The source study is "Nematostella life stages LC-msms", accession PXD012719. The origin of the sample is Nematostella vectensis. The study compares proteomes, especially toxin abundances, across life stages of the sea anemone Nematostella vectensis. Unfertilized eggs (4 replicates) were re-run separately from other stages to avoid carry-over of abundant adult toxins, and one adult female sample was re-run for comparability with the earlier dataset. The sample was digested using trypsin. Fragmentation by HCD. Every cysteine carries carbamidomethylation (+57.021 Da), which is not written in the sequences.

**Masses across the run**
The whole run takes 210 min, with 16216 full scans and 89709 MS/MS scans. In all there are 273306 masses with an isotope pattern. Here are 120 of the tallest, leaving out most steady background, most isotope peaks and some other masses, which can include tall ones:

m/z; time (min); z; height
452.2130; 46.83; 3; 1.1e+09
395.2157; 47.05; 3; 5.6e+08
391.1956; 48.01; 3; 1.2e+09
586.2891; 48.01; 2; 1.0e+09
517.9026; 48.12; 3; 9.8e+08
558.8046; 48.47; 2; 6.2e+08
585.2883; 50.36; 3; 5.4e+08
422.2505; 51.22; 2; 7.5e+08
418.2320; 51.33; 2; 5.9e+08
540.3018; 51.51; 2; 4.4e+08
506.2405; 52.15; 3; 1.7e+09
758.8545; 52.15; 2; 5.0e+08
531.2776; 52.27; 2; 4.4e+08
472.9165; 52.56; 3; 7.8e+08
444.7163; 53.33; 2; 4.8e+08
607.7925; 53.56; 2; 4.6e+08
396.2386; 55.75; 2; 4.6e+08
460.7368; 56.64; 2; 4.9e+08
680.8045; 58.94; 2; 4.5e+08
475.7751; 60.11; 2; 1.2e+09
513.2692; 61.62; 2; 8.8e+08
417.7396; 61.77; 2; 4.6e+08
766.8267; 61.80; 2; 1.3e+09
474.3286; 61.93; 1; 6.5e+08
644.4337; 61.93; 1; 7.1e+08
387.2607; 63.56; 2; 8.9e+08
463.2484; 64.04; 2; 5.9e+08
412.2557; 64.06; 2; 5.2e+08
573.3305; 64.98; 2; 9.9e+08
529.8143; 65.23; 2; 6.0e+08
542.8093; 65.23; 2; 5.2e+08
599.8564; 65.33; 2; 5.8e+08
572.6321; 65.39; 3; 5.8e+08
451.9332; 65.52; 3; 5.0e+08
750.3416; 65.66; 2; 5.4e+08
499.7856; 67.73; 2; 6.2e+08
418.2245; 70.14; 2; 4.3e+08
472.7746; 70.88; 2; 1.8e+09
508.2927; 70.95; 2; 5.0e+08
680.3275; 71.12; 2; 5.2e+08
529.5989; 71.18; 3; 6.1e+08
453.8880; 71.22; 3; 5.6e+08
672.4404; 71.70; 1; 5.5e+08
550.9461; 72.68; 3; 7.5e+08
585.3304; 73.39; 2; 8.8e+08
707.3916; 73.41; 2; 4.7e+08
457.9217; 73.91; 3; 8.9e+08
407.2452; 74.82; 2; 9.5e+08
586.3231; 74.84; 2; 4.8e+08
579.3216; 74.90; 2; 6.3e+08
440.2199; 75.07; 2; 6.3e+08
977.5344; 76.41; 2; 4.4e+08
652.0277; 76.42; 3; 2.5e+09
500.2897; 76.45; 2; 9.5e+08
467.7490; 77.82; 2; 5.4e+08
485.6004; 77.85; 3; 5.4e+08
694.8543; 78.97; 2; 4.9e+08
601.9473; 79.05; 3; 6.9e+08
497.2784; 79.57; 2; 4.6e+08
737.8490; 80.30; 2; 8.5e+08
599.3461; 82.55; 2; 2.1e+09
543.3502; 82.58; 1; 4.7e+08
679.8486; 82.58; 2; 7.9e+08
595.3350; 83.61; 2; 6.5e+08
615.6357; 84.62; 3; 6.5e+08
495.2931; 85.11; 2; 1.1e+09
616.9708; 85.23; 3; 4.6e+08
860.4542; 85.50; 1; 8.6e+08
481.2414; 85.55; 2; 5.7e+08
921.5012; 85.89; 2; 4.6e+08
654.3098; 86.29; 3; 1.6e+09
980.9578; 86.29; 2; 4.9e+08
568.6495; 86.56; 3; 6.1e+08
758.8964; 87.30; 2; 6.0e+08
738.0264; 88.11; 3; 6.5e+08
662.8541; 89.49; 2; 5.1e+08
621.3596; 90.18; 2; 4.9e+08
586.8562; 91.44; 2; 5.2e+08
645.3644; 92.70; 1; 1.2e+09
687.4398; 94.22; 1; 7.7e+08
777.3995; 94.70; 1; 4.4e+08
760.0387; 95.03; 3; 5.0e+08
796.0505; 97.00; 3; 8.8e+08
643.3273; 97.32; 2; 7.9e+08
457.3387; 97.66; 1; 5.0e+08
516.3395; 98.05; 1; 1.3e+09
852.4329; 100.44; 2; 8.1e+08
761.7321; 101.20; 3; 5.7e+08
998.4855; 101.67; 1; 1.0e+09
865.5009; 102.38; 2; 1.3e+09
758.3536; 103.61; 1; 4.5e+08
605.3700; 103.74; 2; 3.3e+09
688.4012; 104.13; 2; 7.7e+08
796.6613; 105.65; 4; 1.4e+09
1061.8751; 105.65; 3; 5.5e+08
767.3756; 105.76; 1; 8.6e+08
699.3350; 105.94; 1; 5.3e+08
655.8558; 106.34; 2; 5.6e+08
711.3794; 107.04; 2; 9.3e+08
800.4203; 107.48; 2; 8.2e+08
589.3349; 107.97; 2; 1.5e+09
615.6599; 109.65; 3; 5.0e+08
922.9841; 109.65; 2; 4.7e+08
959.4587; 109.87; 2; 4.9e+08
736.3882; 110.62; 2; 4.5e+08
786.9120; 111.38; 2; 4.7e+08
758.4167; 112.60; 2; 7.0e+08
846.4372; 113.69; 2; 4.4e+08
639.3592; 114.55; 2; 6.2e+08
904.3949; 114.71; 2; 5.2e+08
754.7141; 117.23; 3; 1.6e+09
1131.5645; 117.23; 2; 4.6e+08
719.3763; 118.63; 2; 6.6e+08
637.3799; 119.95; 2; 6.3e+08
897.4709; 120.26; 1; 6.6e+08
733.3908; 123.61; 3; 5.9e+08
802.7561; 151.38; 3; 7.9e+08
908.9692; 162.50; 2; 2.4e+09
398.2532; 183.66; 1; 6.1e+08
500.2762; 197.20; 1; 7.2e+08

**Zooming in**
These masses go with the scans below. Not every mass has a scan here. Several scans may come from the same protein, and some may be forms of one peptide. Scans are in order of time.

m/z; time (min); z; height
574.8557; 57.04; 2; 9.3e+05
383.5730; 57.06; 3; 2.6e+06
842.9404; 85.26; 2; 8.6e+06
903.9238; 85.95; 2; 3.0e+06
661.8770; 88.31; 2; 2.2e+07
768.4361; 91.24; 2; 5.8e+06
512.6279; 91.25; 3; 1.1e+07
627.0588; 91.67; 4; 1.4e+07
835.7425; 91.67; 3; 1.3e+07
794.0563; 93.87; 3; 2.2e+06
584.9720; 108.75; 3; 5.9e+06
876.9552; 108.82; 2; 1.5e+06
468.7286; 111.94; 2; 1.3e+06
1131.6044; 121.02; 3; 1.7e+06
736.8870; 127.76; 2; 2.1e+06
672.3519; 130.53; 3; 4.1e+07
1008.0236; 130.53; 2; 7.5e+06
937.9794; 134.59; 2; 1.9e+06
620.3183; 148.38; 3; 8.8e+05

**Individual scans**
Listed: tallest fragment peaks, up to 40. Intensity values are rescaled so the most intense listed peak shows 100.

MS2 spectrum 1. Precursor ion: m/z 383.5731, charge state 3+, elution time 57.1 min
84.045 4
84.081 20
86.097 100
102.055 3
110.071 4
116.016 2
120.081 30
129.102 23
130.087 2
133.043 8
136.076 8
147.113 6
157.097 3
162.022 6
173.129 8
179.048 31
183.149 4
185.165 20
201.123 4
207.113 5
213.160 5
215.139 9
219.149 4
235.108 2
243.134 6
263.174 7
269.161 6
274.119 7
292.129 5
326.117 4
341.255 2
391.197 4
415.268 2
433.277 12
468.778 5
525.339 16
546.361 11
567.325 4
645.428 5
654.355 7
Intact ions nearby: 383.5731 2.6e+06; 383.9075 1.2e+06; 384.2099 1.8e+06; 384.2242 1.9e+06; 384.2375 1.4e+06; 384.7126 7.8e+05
Annotated peaks: 147.113 y1 +K; 433.277 y4 +GTK; 546.361 y5 +I; 645.428 y6 +V; 468.778 y9++ +GSF; 213.160 b2 +IV; 129.102 y1-H2O; 130.087 y1-NH3; 415.268 y4-H2O; 185.165 a2; 157.097 int(VG); 207.113 int(SF-CO); 235.108 int(SF); 274.119 int(GSF-H2O); 292.129 int(GSF); 391.197 int(VGSF); 84.081 imm K-NH3; 86.097 imm L/I; 120.081 imm F
Possible identities:
* IVGSFVIGTKK (0.99)

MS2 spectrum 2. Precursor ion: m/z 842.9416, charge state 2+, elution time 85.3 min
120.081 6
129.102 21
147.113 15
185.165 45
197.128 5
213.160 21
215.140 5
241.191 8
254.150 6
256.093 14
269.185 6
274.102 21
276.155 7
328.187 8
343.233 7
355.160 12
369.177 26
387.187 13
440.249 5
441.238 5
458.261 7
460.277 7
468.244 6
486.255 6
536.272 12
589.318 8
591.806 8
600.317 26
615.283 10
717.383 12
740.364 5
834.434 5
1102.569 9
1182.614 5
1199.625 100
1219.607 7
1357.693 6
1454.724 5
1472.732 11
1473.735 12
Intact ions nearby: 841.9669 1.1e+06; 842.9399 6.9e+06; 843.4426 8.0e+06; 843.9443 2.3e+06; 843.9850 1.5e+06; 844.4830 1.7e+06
Annotated peaks: 147.113 y1 +K; 276.155 y2 +E; 460.277 y4 +AL; 589.318 y5 +E; 717.383 y6 +Q; 1102.569 y10; 1199.625 y11 +P; 600.317 y11++; 1357.693 y13 +GT; 1472.732 y14 +D; 213.160 b2 +IV; 328.187 b3 +D; 486.255 b5 +GT; 129.102 y1-H2O; 591.806 y11-NH3++; 1454.724 y14-H2O; 468.244 b5-H2O; 185.165 a2; 458.261 a5; 834.434 parent-NH3++; 197.128 int(TI-H2O); 215.140 int(TI); 256.093 int(DGT-H2O); 274.102 int(DGT); 1473.735 y14 iso1
Possible identities:
* IVDGTPGNTIQEALEK (0.99)

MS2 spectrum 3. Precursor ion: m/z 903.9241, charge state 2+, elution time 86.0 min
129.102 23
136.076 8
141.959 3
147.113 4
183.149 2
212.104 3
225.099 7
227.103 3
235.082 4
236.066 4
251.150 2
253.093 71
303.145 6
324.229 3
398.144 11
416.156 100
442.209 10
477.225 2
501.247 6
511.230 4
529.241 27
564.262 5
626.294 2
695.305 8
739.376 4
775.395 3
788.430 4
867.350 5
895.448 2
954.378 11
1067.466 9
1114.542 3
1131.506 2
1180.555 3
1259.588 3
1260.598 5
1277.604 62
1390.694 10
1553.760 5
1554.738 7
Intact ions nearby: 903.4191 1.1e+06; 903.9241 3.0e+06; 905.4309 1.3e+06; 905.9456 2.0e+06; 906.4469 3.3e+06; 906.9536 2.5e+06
Annotated peaks: 147.113 y1 +K; 477.225 y4 +SNE; 564.262 y5 +S; 695.305 y6 +M; 867.350 y8 +GD; 954.378 y9 +S; 1067.466 y10 +L; 1180.555 y11 +I; 1277.604 y12 +P; 1390.694 y13 +L; 1553.760 y14 +Y; 253.093 b2 +DH; 416.156 b3 +Y; 529.241 b4 +L; 626.294 b5 +P; 739.376 b6 +I; 129.102 y1-H2O; 1259.588 y12-H2O; 235.082 b2-H2O; 398.144 b3-H2O; 511.230 b4-H2O; 225.099 a2; 501.247 a4; 324.229 int(LPI); 136.076 imm Y; 1260.598 y12-H2O iso1
Possible identities:
* DHYLPILSGDMSSNEK at M+1 (0.99)

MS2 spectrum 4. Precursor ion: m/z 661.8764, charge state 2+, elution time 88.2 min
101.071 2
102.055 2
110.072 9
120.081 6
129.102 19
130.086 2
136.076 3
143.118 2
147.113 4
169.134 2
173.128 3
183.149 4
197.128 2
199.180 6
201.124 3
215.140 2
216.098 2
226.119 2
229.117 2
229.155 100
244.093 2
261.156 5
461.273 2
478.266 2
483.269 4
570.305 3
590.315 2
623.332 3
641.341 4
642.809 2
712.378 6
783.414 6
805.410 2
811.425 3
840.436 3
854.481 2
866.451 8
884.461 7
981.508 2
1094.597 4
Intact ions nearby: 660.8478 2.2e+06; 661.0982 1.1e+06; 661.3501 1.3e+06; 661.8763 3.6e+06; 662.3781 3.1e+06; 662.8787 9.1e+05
Annotated peaks: 229.155 y2 +PL; 483.269 b4; 570.305 b5 +S; 641.341 b6 +A; 712.378 b7 +A; 783.414 b8 +A; 884.461 b9 +T; 981.508 b10 +P; 1094.597 b11 +I; 623.332 b6-H2O; 866.451 b9-H2O; 110.072 imm H; 120.081 imm F
Possible identities:
* VFVHSAAATPIPL (0.99)

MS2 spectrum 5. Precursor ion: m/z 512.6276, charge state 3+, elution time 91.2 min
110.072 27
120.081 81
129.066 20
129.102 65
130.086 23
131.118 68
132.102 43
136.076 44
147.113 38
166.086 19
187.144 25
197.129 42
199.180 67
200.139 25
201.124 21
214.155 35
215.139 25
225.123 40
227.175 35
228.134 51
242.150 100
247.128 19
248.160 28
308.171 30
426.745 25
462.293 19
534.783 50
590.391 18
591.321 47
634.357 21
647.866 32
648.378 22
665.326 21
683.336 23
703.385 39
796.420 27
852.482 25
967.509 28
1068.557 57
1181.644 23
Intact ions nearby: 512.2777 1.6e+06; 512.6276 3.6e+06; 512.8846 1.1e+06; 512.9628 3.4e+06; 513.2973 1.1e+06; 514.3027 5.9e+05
Annotated peaks: 147.113 y1 +K; 248.160 y2 +T; 462.293 y4 +TL; 590.391 y5 +K; 852.482 y7 +FD; 426.745 y7++; 967.509 y8 +D; 1068.557 y9 +T; 534.783 y9++; 1181.644 y10 +L; 591.321 y10++; 647.866 y11++ +I; 242.150 b2 +IQ; 129.102 y1-H2O; 130.086 y1-NH3; 703.385 y12-NH3++; 225.123 b2-NH3; 214.155 a2; 187.144 int(LT-CO); 197.129 int(LT-H2O); 199.180 int(IL-CO); 215.139 int(LT); 227.175 int(IL); 120.081 imm F
Possible identities:
* IQILTDFDKTLTK (0.99)

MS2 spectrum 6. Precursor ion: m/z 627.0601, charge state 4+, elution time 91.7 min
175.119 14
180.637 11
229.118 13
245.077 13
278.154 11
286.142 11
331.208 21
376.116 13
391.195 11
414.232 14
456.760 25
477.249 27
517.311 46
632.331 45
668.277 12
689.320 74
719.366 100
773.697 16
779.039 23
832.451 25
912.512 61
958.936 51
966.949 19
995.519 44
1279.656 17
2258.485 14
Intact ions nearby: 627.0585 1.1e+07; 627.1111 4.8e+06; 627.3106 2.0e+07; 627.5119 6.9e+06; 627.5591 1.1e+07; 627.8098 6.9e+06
Annotated peaks: 175.119 y1 +R; 331.208 y3 +GV; 517.311 y5 +SV; 632.331 y6 +D; 719.366 y7 +S; 832.451 y8 +I; 995.519 y9 +Y; 779.039 y21+++; 286.142 b3 +AVD; 229.118 int(LD); 245.077 int(DE); 376.116 int(DEM); 414.232 int(GLDK)
Possible identities:
* AVDEMMHGLDKPSVYISDSVGVR (0.90)

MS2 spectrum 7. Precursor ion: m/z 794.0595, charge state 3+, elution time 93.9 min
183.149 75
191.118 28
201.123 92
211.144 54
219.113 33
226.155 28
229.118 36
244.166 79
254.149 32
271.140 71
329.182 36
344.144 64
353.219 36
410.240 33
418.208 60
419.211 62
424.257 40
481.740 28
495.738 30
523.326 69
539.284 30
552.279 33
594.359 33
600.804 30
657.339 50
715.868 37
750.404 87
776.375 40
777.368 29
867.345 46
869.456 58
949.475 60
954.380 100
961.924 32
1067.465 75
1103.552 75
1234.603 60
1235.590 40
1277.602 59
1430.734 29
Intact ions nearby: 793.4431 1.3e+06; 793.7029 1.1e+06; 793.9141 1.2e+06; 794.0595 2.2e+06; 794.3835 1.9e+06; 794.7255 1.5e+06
Annotated peaks: 867.345 y8; 954.380 y9 +S; 1067.465 y10 +L; 1277.602 y12 +PI; 777.368 y14++ +YL; 219.113 b2 +FA; 495.738 b8++; 1103.552 b9 +L; 552.279 b9++; 600.804 b10++ +P; 657.339 b11++ +I; 191.118 a2
Possible identities:
* FADLKDHYLPILSGDMSSNEK (0.90)

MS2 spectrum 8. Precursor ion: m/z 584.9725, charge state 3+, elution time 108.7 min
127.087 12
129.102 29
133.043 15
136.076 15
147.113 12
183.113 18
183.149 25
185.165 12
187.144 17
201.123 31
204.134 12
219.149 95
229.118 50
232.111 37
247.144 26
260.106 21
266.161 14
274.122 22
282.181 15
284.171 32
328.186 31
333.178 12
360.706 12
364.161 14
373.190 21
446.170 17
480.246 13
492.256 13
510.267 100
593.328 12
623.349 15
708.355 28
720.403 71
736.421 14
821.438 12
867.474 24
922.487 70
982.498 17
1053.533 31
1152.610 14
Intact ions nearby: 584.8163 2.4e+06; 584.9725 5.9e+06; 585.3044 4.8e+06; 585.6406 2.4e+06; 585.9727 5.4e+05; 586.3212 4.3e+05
Annotated peaks: 147.113 y1 +K; 284.171 y2 +H; 510.267 y4 +PE; 623.349 y5 +L; 720.403 y6 +P; 360.706 y6++; 867.474 y7 +F; 982.498 y8 +D; 1053.533 y9 +A; 1152.610 y10 +V; 229.118 b2 +LD; 328.186 b3 +V; 129.102 y1-H2O; 266.161 y2-H2O; 492.256 y4-H2O; 201.123 a2; 232.111 int(CV-CO); 260.106 int(CV); 274.122 int(LC); 364.161 int(PEH); 373.190 int(VLC); 446.170 int(CVAD); 133.043 imm C(cam)
Possible identities:
* LDVLCVADFPLPEHK (0.99)

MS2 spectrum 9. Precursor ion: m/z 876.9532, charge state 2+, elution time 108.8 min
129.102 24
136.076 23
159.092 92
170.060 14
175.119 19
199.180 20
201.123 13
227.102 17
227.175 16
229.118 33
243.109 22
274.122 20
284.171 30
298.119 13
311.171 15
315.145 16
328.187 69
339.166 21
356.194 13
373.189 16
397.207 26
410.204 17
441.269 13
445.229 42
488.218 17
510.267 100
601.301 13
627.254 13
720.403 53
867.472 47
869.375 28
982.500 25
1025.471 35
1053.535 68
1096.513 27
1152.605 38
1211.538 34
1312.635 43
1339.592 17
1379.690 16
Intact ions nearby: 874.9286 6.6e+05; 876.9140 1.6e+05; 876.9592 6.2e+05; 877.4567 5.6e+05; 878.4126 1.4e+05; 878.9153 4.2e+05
Same neutral mass as scan 8, in a different charge state and at about the same time. The peaks in common include scan 8's b3, y2, y4, y6, y7, y8, y9 and y10.
Annotated peaks: 284.171 y2 +HK; 510.267 y4 +PE; 720.403 y6 +PL; 867.472 y7 +F; 982.500 y8 +D; 1053.535 y9 +A; 1152.605 y10 +V; 1312.635 y11 +C; 229.118 b2 +LD; 328.187 b3 +V; 441.269 b4 +L; 601.301 b5 +C; 129.102 y1-H2O; 201.123 a2; 227.102 int(PE); 274.122 int(LC); 373.189 int(VLC); 488.218 int(DVLC)
Possible identities:
* LDVLCVADFPLPEHK (0.99)

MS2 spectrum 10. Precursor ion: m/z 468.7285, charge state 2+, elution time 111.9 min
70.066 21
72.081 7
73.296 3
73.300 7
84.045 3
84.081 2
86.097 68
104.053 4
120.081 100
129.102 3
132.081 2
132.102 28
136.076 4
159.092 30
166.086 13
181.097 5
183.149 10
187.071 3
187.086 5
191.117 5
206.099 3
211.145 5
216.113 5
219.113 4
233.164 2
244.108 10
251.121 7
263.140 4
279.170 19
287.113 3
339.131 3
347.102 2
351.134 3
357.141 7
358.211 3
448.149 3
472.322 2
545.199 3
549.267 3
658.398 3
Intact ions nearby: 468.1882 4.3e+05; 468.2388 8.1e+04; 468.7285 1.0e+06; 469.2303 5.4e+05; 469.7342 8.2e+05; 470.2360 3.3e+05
Annotated peaks: 132.102 y1 +L; 279.170 y2 +F; 187.071 b2 +AD; 347.102 b3 +C; 448.149 b4 +T; 545.199 b5 +P; 183.149 int(PI-CO); 211.145 int(PI); 358.211 int(PIF); 70.066 imm P; 86.097 imm L/I; 120.081 imm F
Possible identities:
* ADCTPIFL (0.98)

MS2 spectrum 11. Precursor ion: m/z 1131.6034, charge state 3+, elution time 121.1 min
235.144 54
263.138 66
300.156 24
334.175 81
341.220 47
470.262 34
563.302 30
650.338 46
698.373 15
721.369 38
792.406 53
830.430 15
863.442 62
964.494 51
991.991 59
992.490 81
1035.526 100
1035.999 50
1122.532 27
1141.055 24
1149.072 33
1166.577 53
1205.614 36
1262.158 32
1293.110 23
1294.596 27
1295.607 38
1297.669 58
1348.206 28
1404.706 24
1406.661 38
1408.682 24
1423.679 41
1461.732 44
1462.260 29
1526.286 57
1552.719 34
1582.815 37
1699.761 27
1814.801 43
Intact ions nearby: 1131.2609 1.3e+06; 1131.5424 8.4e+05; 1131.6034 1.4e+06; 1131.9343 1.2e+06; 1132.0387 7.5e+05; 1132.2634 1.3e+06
Annotated peaks: 830.430 y8; 1408.682 y13; 991.991 y18++; 1035.526 y19++ +S; 1149.072 y21++ +QV; 1205.614 y22++ +I; 1262.158 y23++ +L; 1297.669 y24++ +A; 1404.706 y26++ +DV; 341.220 b3 +NLI; 470.262 b4 +E; 698.373 b6 +LD; 992.490 y18++ iso1
Possible identities:
* NLIELDVALIQVSPPDKHGFCTLGPSVDVTR at M+2 (0.90)

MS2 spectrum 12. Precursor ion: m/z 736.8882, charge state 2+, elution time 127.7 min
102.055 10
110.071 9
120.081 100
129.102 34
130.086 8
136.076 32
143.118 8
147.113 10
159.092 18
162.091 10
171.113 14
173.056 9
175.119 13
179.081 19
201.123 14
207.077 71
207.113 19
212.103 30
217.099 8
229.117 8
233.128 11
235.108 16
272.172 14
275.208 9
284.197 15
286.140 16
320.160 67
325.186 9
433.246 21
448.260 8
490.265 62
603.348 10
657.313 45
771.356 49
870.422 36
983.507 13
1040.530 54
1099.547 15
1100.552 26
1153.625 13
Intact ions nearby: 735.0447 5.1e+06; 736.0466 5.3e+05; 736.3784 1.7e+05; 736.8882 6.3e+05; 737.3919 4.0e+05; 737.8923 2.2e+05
Annotated peaks: 175.119 y1 +R; 272.172 y2 +P; 657.313 y5 +PQC; 771.356 y6 +N; 870.422 y7 +V; 983.507 y8 +L; 1040.530 y9 +G; 1153.625 y10 +I; 207.077 b1 +(+43.01)-Y; 320.160 b2 +I; 433.246 b3 +I; 490.265 b4 +G; 603.348 b5 +L; 179.081 a1; 143.118 int(IG-CO); 171.113 int(IG); 212.103 int(NP); 284.197 int(IIG); 136.076 imm Y
Possible identities:
* (+43.01)-YIIGLVNPQCPR (0.90)

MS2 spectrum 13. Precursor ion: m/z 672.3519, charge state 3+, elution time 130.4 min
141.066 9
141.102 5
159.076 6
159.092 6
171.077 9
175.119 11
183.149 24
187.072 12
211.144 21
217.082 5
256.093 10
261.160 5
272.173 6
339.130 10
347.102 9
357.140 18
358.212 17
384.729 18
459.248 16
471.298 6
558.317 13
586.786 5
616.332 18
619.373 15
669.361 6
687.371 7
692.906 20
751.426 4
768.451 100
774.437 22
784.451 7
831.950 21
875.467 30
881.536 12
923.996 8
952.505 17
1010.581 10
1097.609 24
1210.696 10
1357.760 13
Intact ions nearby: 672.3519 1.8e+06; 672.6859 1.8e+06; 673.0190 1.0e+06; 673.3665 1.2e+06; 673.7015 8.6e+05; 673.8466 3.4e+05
Relative to scan 10, the neutral mass is about 1078.59 Da heavier. The peaks in common include scan 10's b2 and b3. Shifted by that mass: scan 10's y1 to 1210.696 (y10 here), y2 to 1357.760 (y11 here).
Annotated peaks: 175.119 y1 +R; 459.248 y3 +FH; 558.317 y4 +V; 768.451 y6 +PL; 384.729 y6++; 881.536 y7 +I; 1010.581 y8 +E; 1097.609 y9 +S; 1210.696 y10 +L; 1357.760 y11 +F; 784.451 y13++ +PI; 187.072 b2 +AD; 347.102 b3 +C; 751.426 y6-NH3; 159.076 a2; 183.149 int(PI-CO); 211.144 int(PI); 217.082 int(SE); 261.160 int(IF); 358.212 int(PIF); 471.298 int(PIFL); 687.371 int(PIFLSE)
Possible identities:
* ADCTPIFLSEIPLVFHR (0.99)

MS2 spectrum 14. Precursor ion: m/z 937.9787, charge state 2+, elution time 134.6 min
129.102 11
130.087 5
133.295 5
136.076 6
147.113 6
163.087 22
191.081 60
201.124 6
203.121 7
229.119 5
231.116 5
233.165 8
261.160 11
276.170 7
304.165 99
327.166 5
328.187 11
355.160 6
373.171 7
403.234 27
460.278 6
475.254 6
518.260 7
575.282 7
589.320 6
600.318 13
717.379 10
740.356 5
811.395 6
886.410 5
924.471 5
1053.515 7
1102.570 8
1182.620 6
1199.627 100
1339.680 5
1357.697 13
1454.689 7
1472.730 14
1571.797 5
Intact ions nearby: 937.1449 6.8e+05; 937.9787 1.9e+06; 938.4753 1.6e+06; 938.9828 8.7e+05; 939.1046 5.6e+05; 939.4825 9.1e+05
Compared with scan 2, this peptide measures about 190.07 Da heavier. Recurring here: that scan's y4, y5, y6, y10, y11, y11++, y13 and y14. Shifted by that mass: scan 2's b2 to 403.234 (b3 here), b3 to 518.260 (b4 here).
Annotated peaks: 147.113 y1 +K; 460.278 y4 +ALE; 589.320 y5 +E; 717.379 y6 +Q; 1102.570 y10; 1199.627 y11 +P; 600.318 y11++; 1357.697 y13 +GT; 1472.730 y14 +D; 1571.797 y15 +V; 191.081 b1 +(+43.01)-F; 304.165 b2 +I; 403.234 b3 +V; 518.260 b4 +D; 575.282 b5 +G; 129.102 y1-H2O; 130.087 y1-NH3; 1339.680 y13-H2O; 163.087 a1; 276.170 a2; 328.187 int(IVD); 373.171 int(VDGT)
Possible identities:
* (+43.01)-FIVDGTPGNTIQEALEK (0.90)

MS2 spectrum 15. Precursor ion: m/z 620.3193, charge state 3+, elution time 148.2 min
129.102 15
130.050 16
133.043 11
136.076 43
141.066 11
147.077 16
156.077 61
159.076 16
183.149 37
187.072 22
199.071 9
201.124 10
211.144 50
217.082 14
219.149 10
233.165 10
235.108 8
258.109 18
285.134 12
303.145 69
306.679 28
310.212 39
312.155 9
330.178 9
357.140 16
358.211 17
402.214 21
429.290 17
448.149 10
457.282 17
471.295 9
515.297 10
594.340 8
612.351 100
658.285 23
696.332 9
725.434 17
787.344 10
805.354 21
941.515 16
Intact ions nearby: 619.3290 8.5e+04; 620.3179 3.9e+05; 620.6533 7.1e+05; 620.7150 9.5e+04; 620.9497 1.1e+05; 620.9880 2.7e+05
Relative to scan 13, this peptide measures about 156.10 Da lighter. The peaks in common include that scan's b2. Moved by the same mass, divided by the ion's charge: scan 13's y3 to 303.145 (y2 here), y4 to 402.214 (y3 here), y6 to 612.351 (y5 here), y6++ to 306.679 (y5++ here), y7 to 725.434 (y6 here).
Annotated peaks: 156.077 y1 +H; 303.145 y2 +F; 402.214 y3 +V; 515.297 y4 +L; 612.351 y5 +P; 306.679 y5++; 725.434 y6 +I; 941.515 y8 +SE; 187.072 b2 +AD; 448.149 b4 +CT; 658.285 b6 +PI; 805.354 b7 +F; 285.134 y2-H2O; 787.344 b7-H2O; 159.076 a2; 183.149 int(PI-CO); 199.071 int(SE-H2O); 201.124 int(LS); 211.144 int(PI); 217.082 int(SE); 310.212 int(PLV); 358.211 int(PIF); 457.282 int(PLVF); 471.295 int(PIFL); 133.043 imm C(cam)
Possible identities:
* ADCTPIFLSEIPLVFH (0.99)

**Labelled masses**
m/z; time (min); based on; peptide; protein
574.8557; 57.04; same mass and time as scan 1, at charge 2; IVGSFVIGTKK; Uncharacterized protein (A7SYK6)
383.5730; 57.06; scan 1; IVGSFVIGTKK; Uncharacterized protein (A7SYK6)
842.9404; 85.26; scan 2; IVDGTPGNTIQEALEK; 5'-nucleotidase (A7S7S9)
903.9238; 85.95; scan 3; DHYLPILSGDMSSNEK at M+1; 5'-nucleotidase (A7S7S9)
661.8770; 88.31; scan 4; VFVHSAAATPIPL; Uncharacterized protein (A7SYK6)
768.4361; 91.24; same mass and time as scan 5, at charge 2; IQILTDFDKTLTK; 5'-nucleotidase (A7S7S9)
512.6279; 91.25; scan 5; IQILTDFDKTLTK; 5'-nucleotidase (A7S7S9)
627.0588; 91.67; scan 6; AVDEMMHGLDKPSVYISDSVGVR; 5'-nucleotidase (A7S7S9)
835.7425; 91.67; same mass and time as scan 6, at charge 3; AVDEMMHGLDKPSVYISDSVGVR; 5'-nucleotidase (A7S7S9)
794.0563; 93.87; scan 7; FADLKDHYLPILSGDMSSNEK; 5'-nucleotidase (A7S7S9)
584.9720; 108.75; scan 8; LDVLCVADFPLPEHK; Uncharacterized protein (A7SYK6)
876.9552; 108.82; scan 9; LDVLCVADFPLPEHK; Uncharacterized protein (A7SYK6)
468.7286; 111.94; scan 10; ADCTPIFL; Uncharacterized protein (A7SYK6)
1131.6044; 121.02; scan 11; NLIELDVALIQVSPPDKHGFCTLGPSVDVTR at M+2; Uncharacterized protein (A7SYK6)
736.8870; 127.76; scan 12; (+43.01)-YIIGLVNPQCPR; Uncharacterized protein (A7SYK6)
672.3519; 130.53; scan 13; ADCTPIFLSEIPLVFHR; Uncharacterized protein (A7SYK6)
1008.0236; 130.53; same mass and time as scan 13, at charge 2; ADCTPIFLSEIPLVFHR; Uncharacterized protein (A7SYK6)
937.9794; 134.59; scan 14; (+43.01)-FIVDGTPGNTIQEALEK; 5'-nucleotidase (A7S7S9)
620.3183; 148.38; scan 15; ADCTPIFLSEIPLVFH; Uncharacterized protein (A7SYK6)

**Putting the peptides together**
- Scans 1, 4, 8, 9, 10, 11, 12, 13 and 15: 8 peptides of Uncharacterized protein (NEMVEDRAFT_v1g237598, A7SYK6). These scans cover residues 75-87, 145-192, 200-211, 223-237 and 316-326 of its 488 residues.
- Scans 2, 3, 5, 6, 7 and 14: 6 peptides of 5'-nucleotidase (NEMVEDRAFT_v1g243427, A7S7S9). These scans cover residues 33-55, 69-98 and 110-130 of its 322 residues.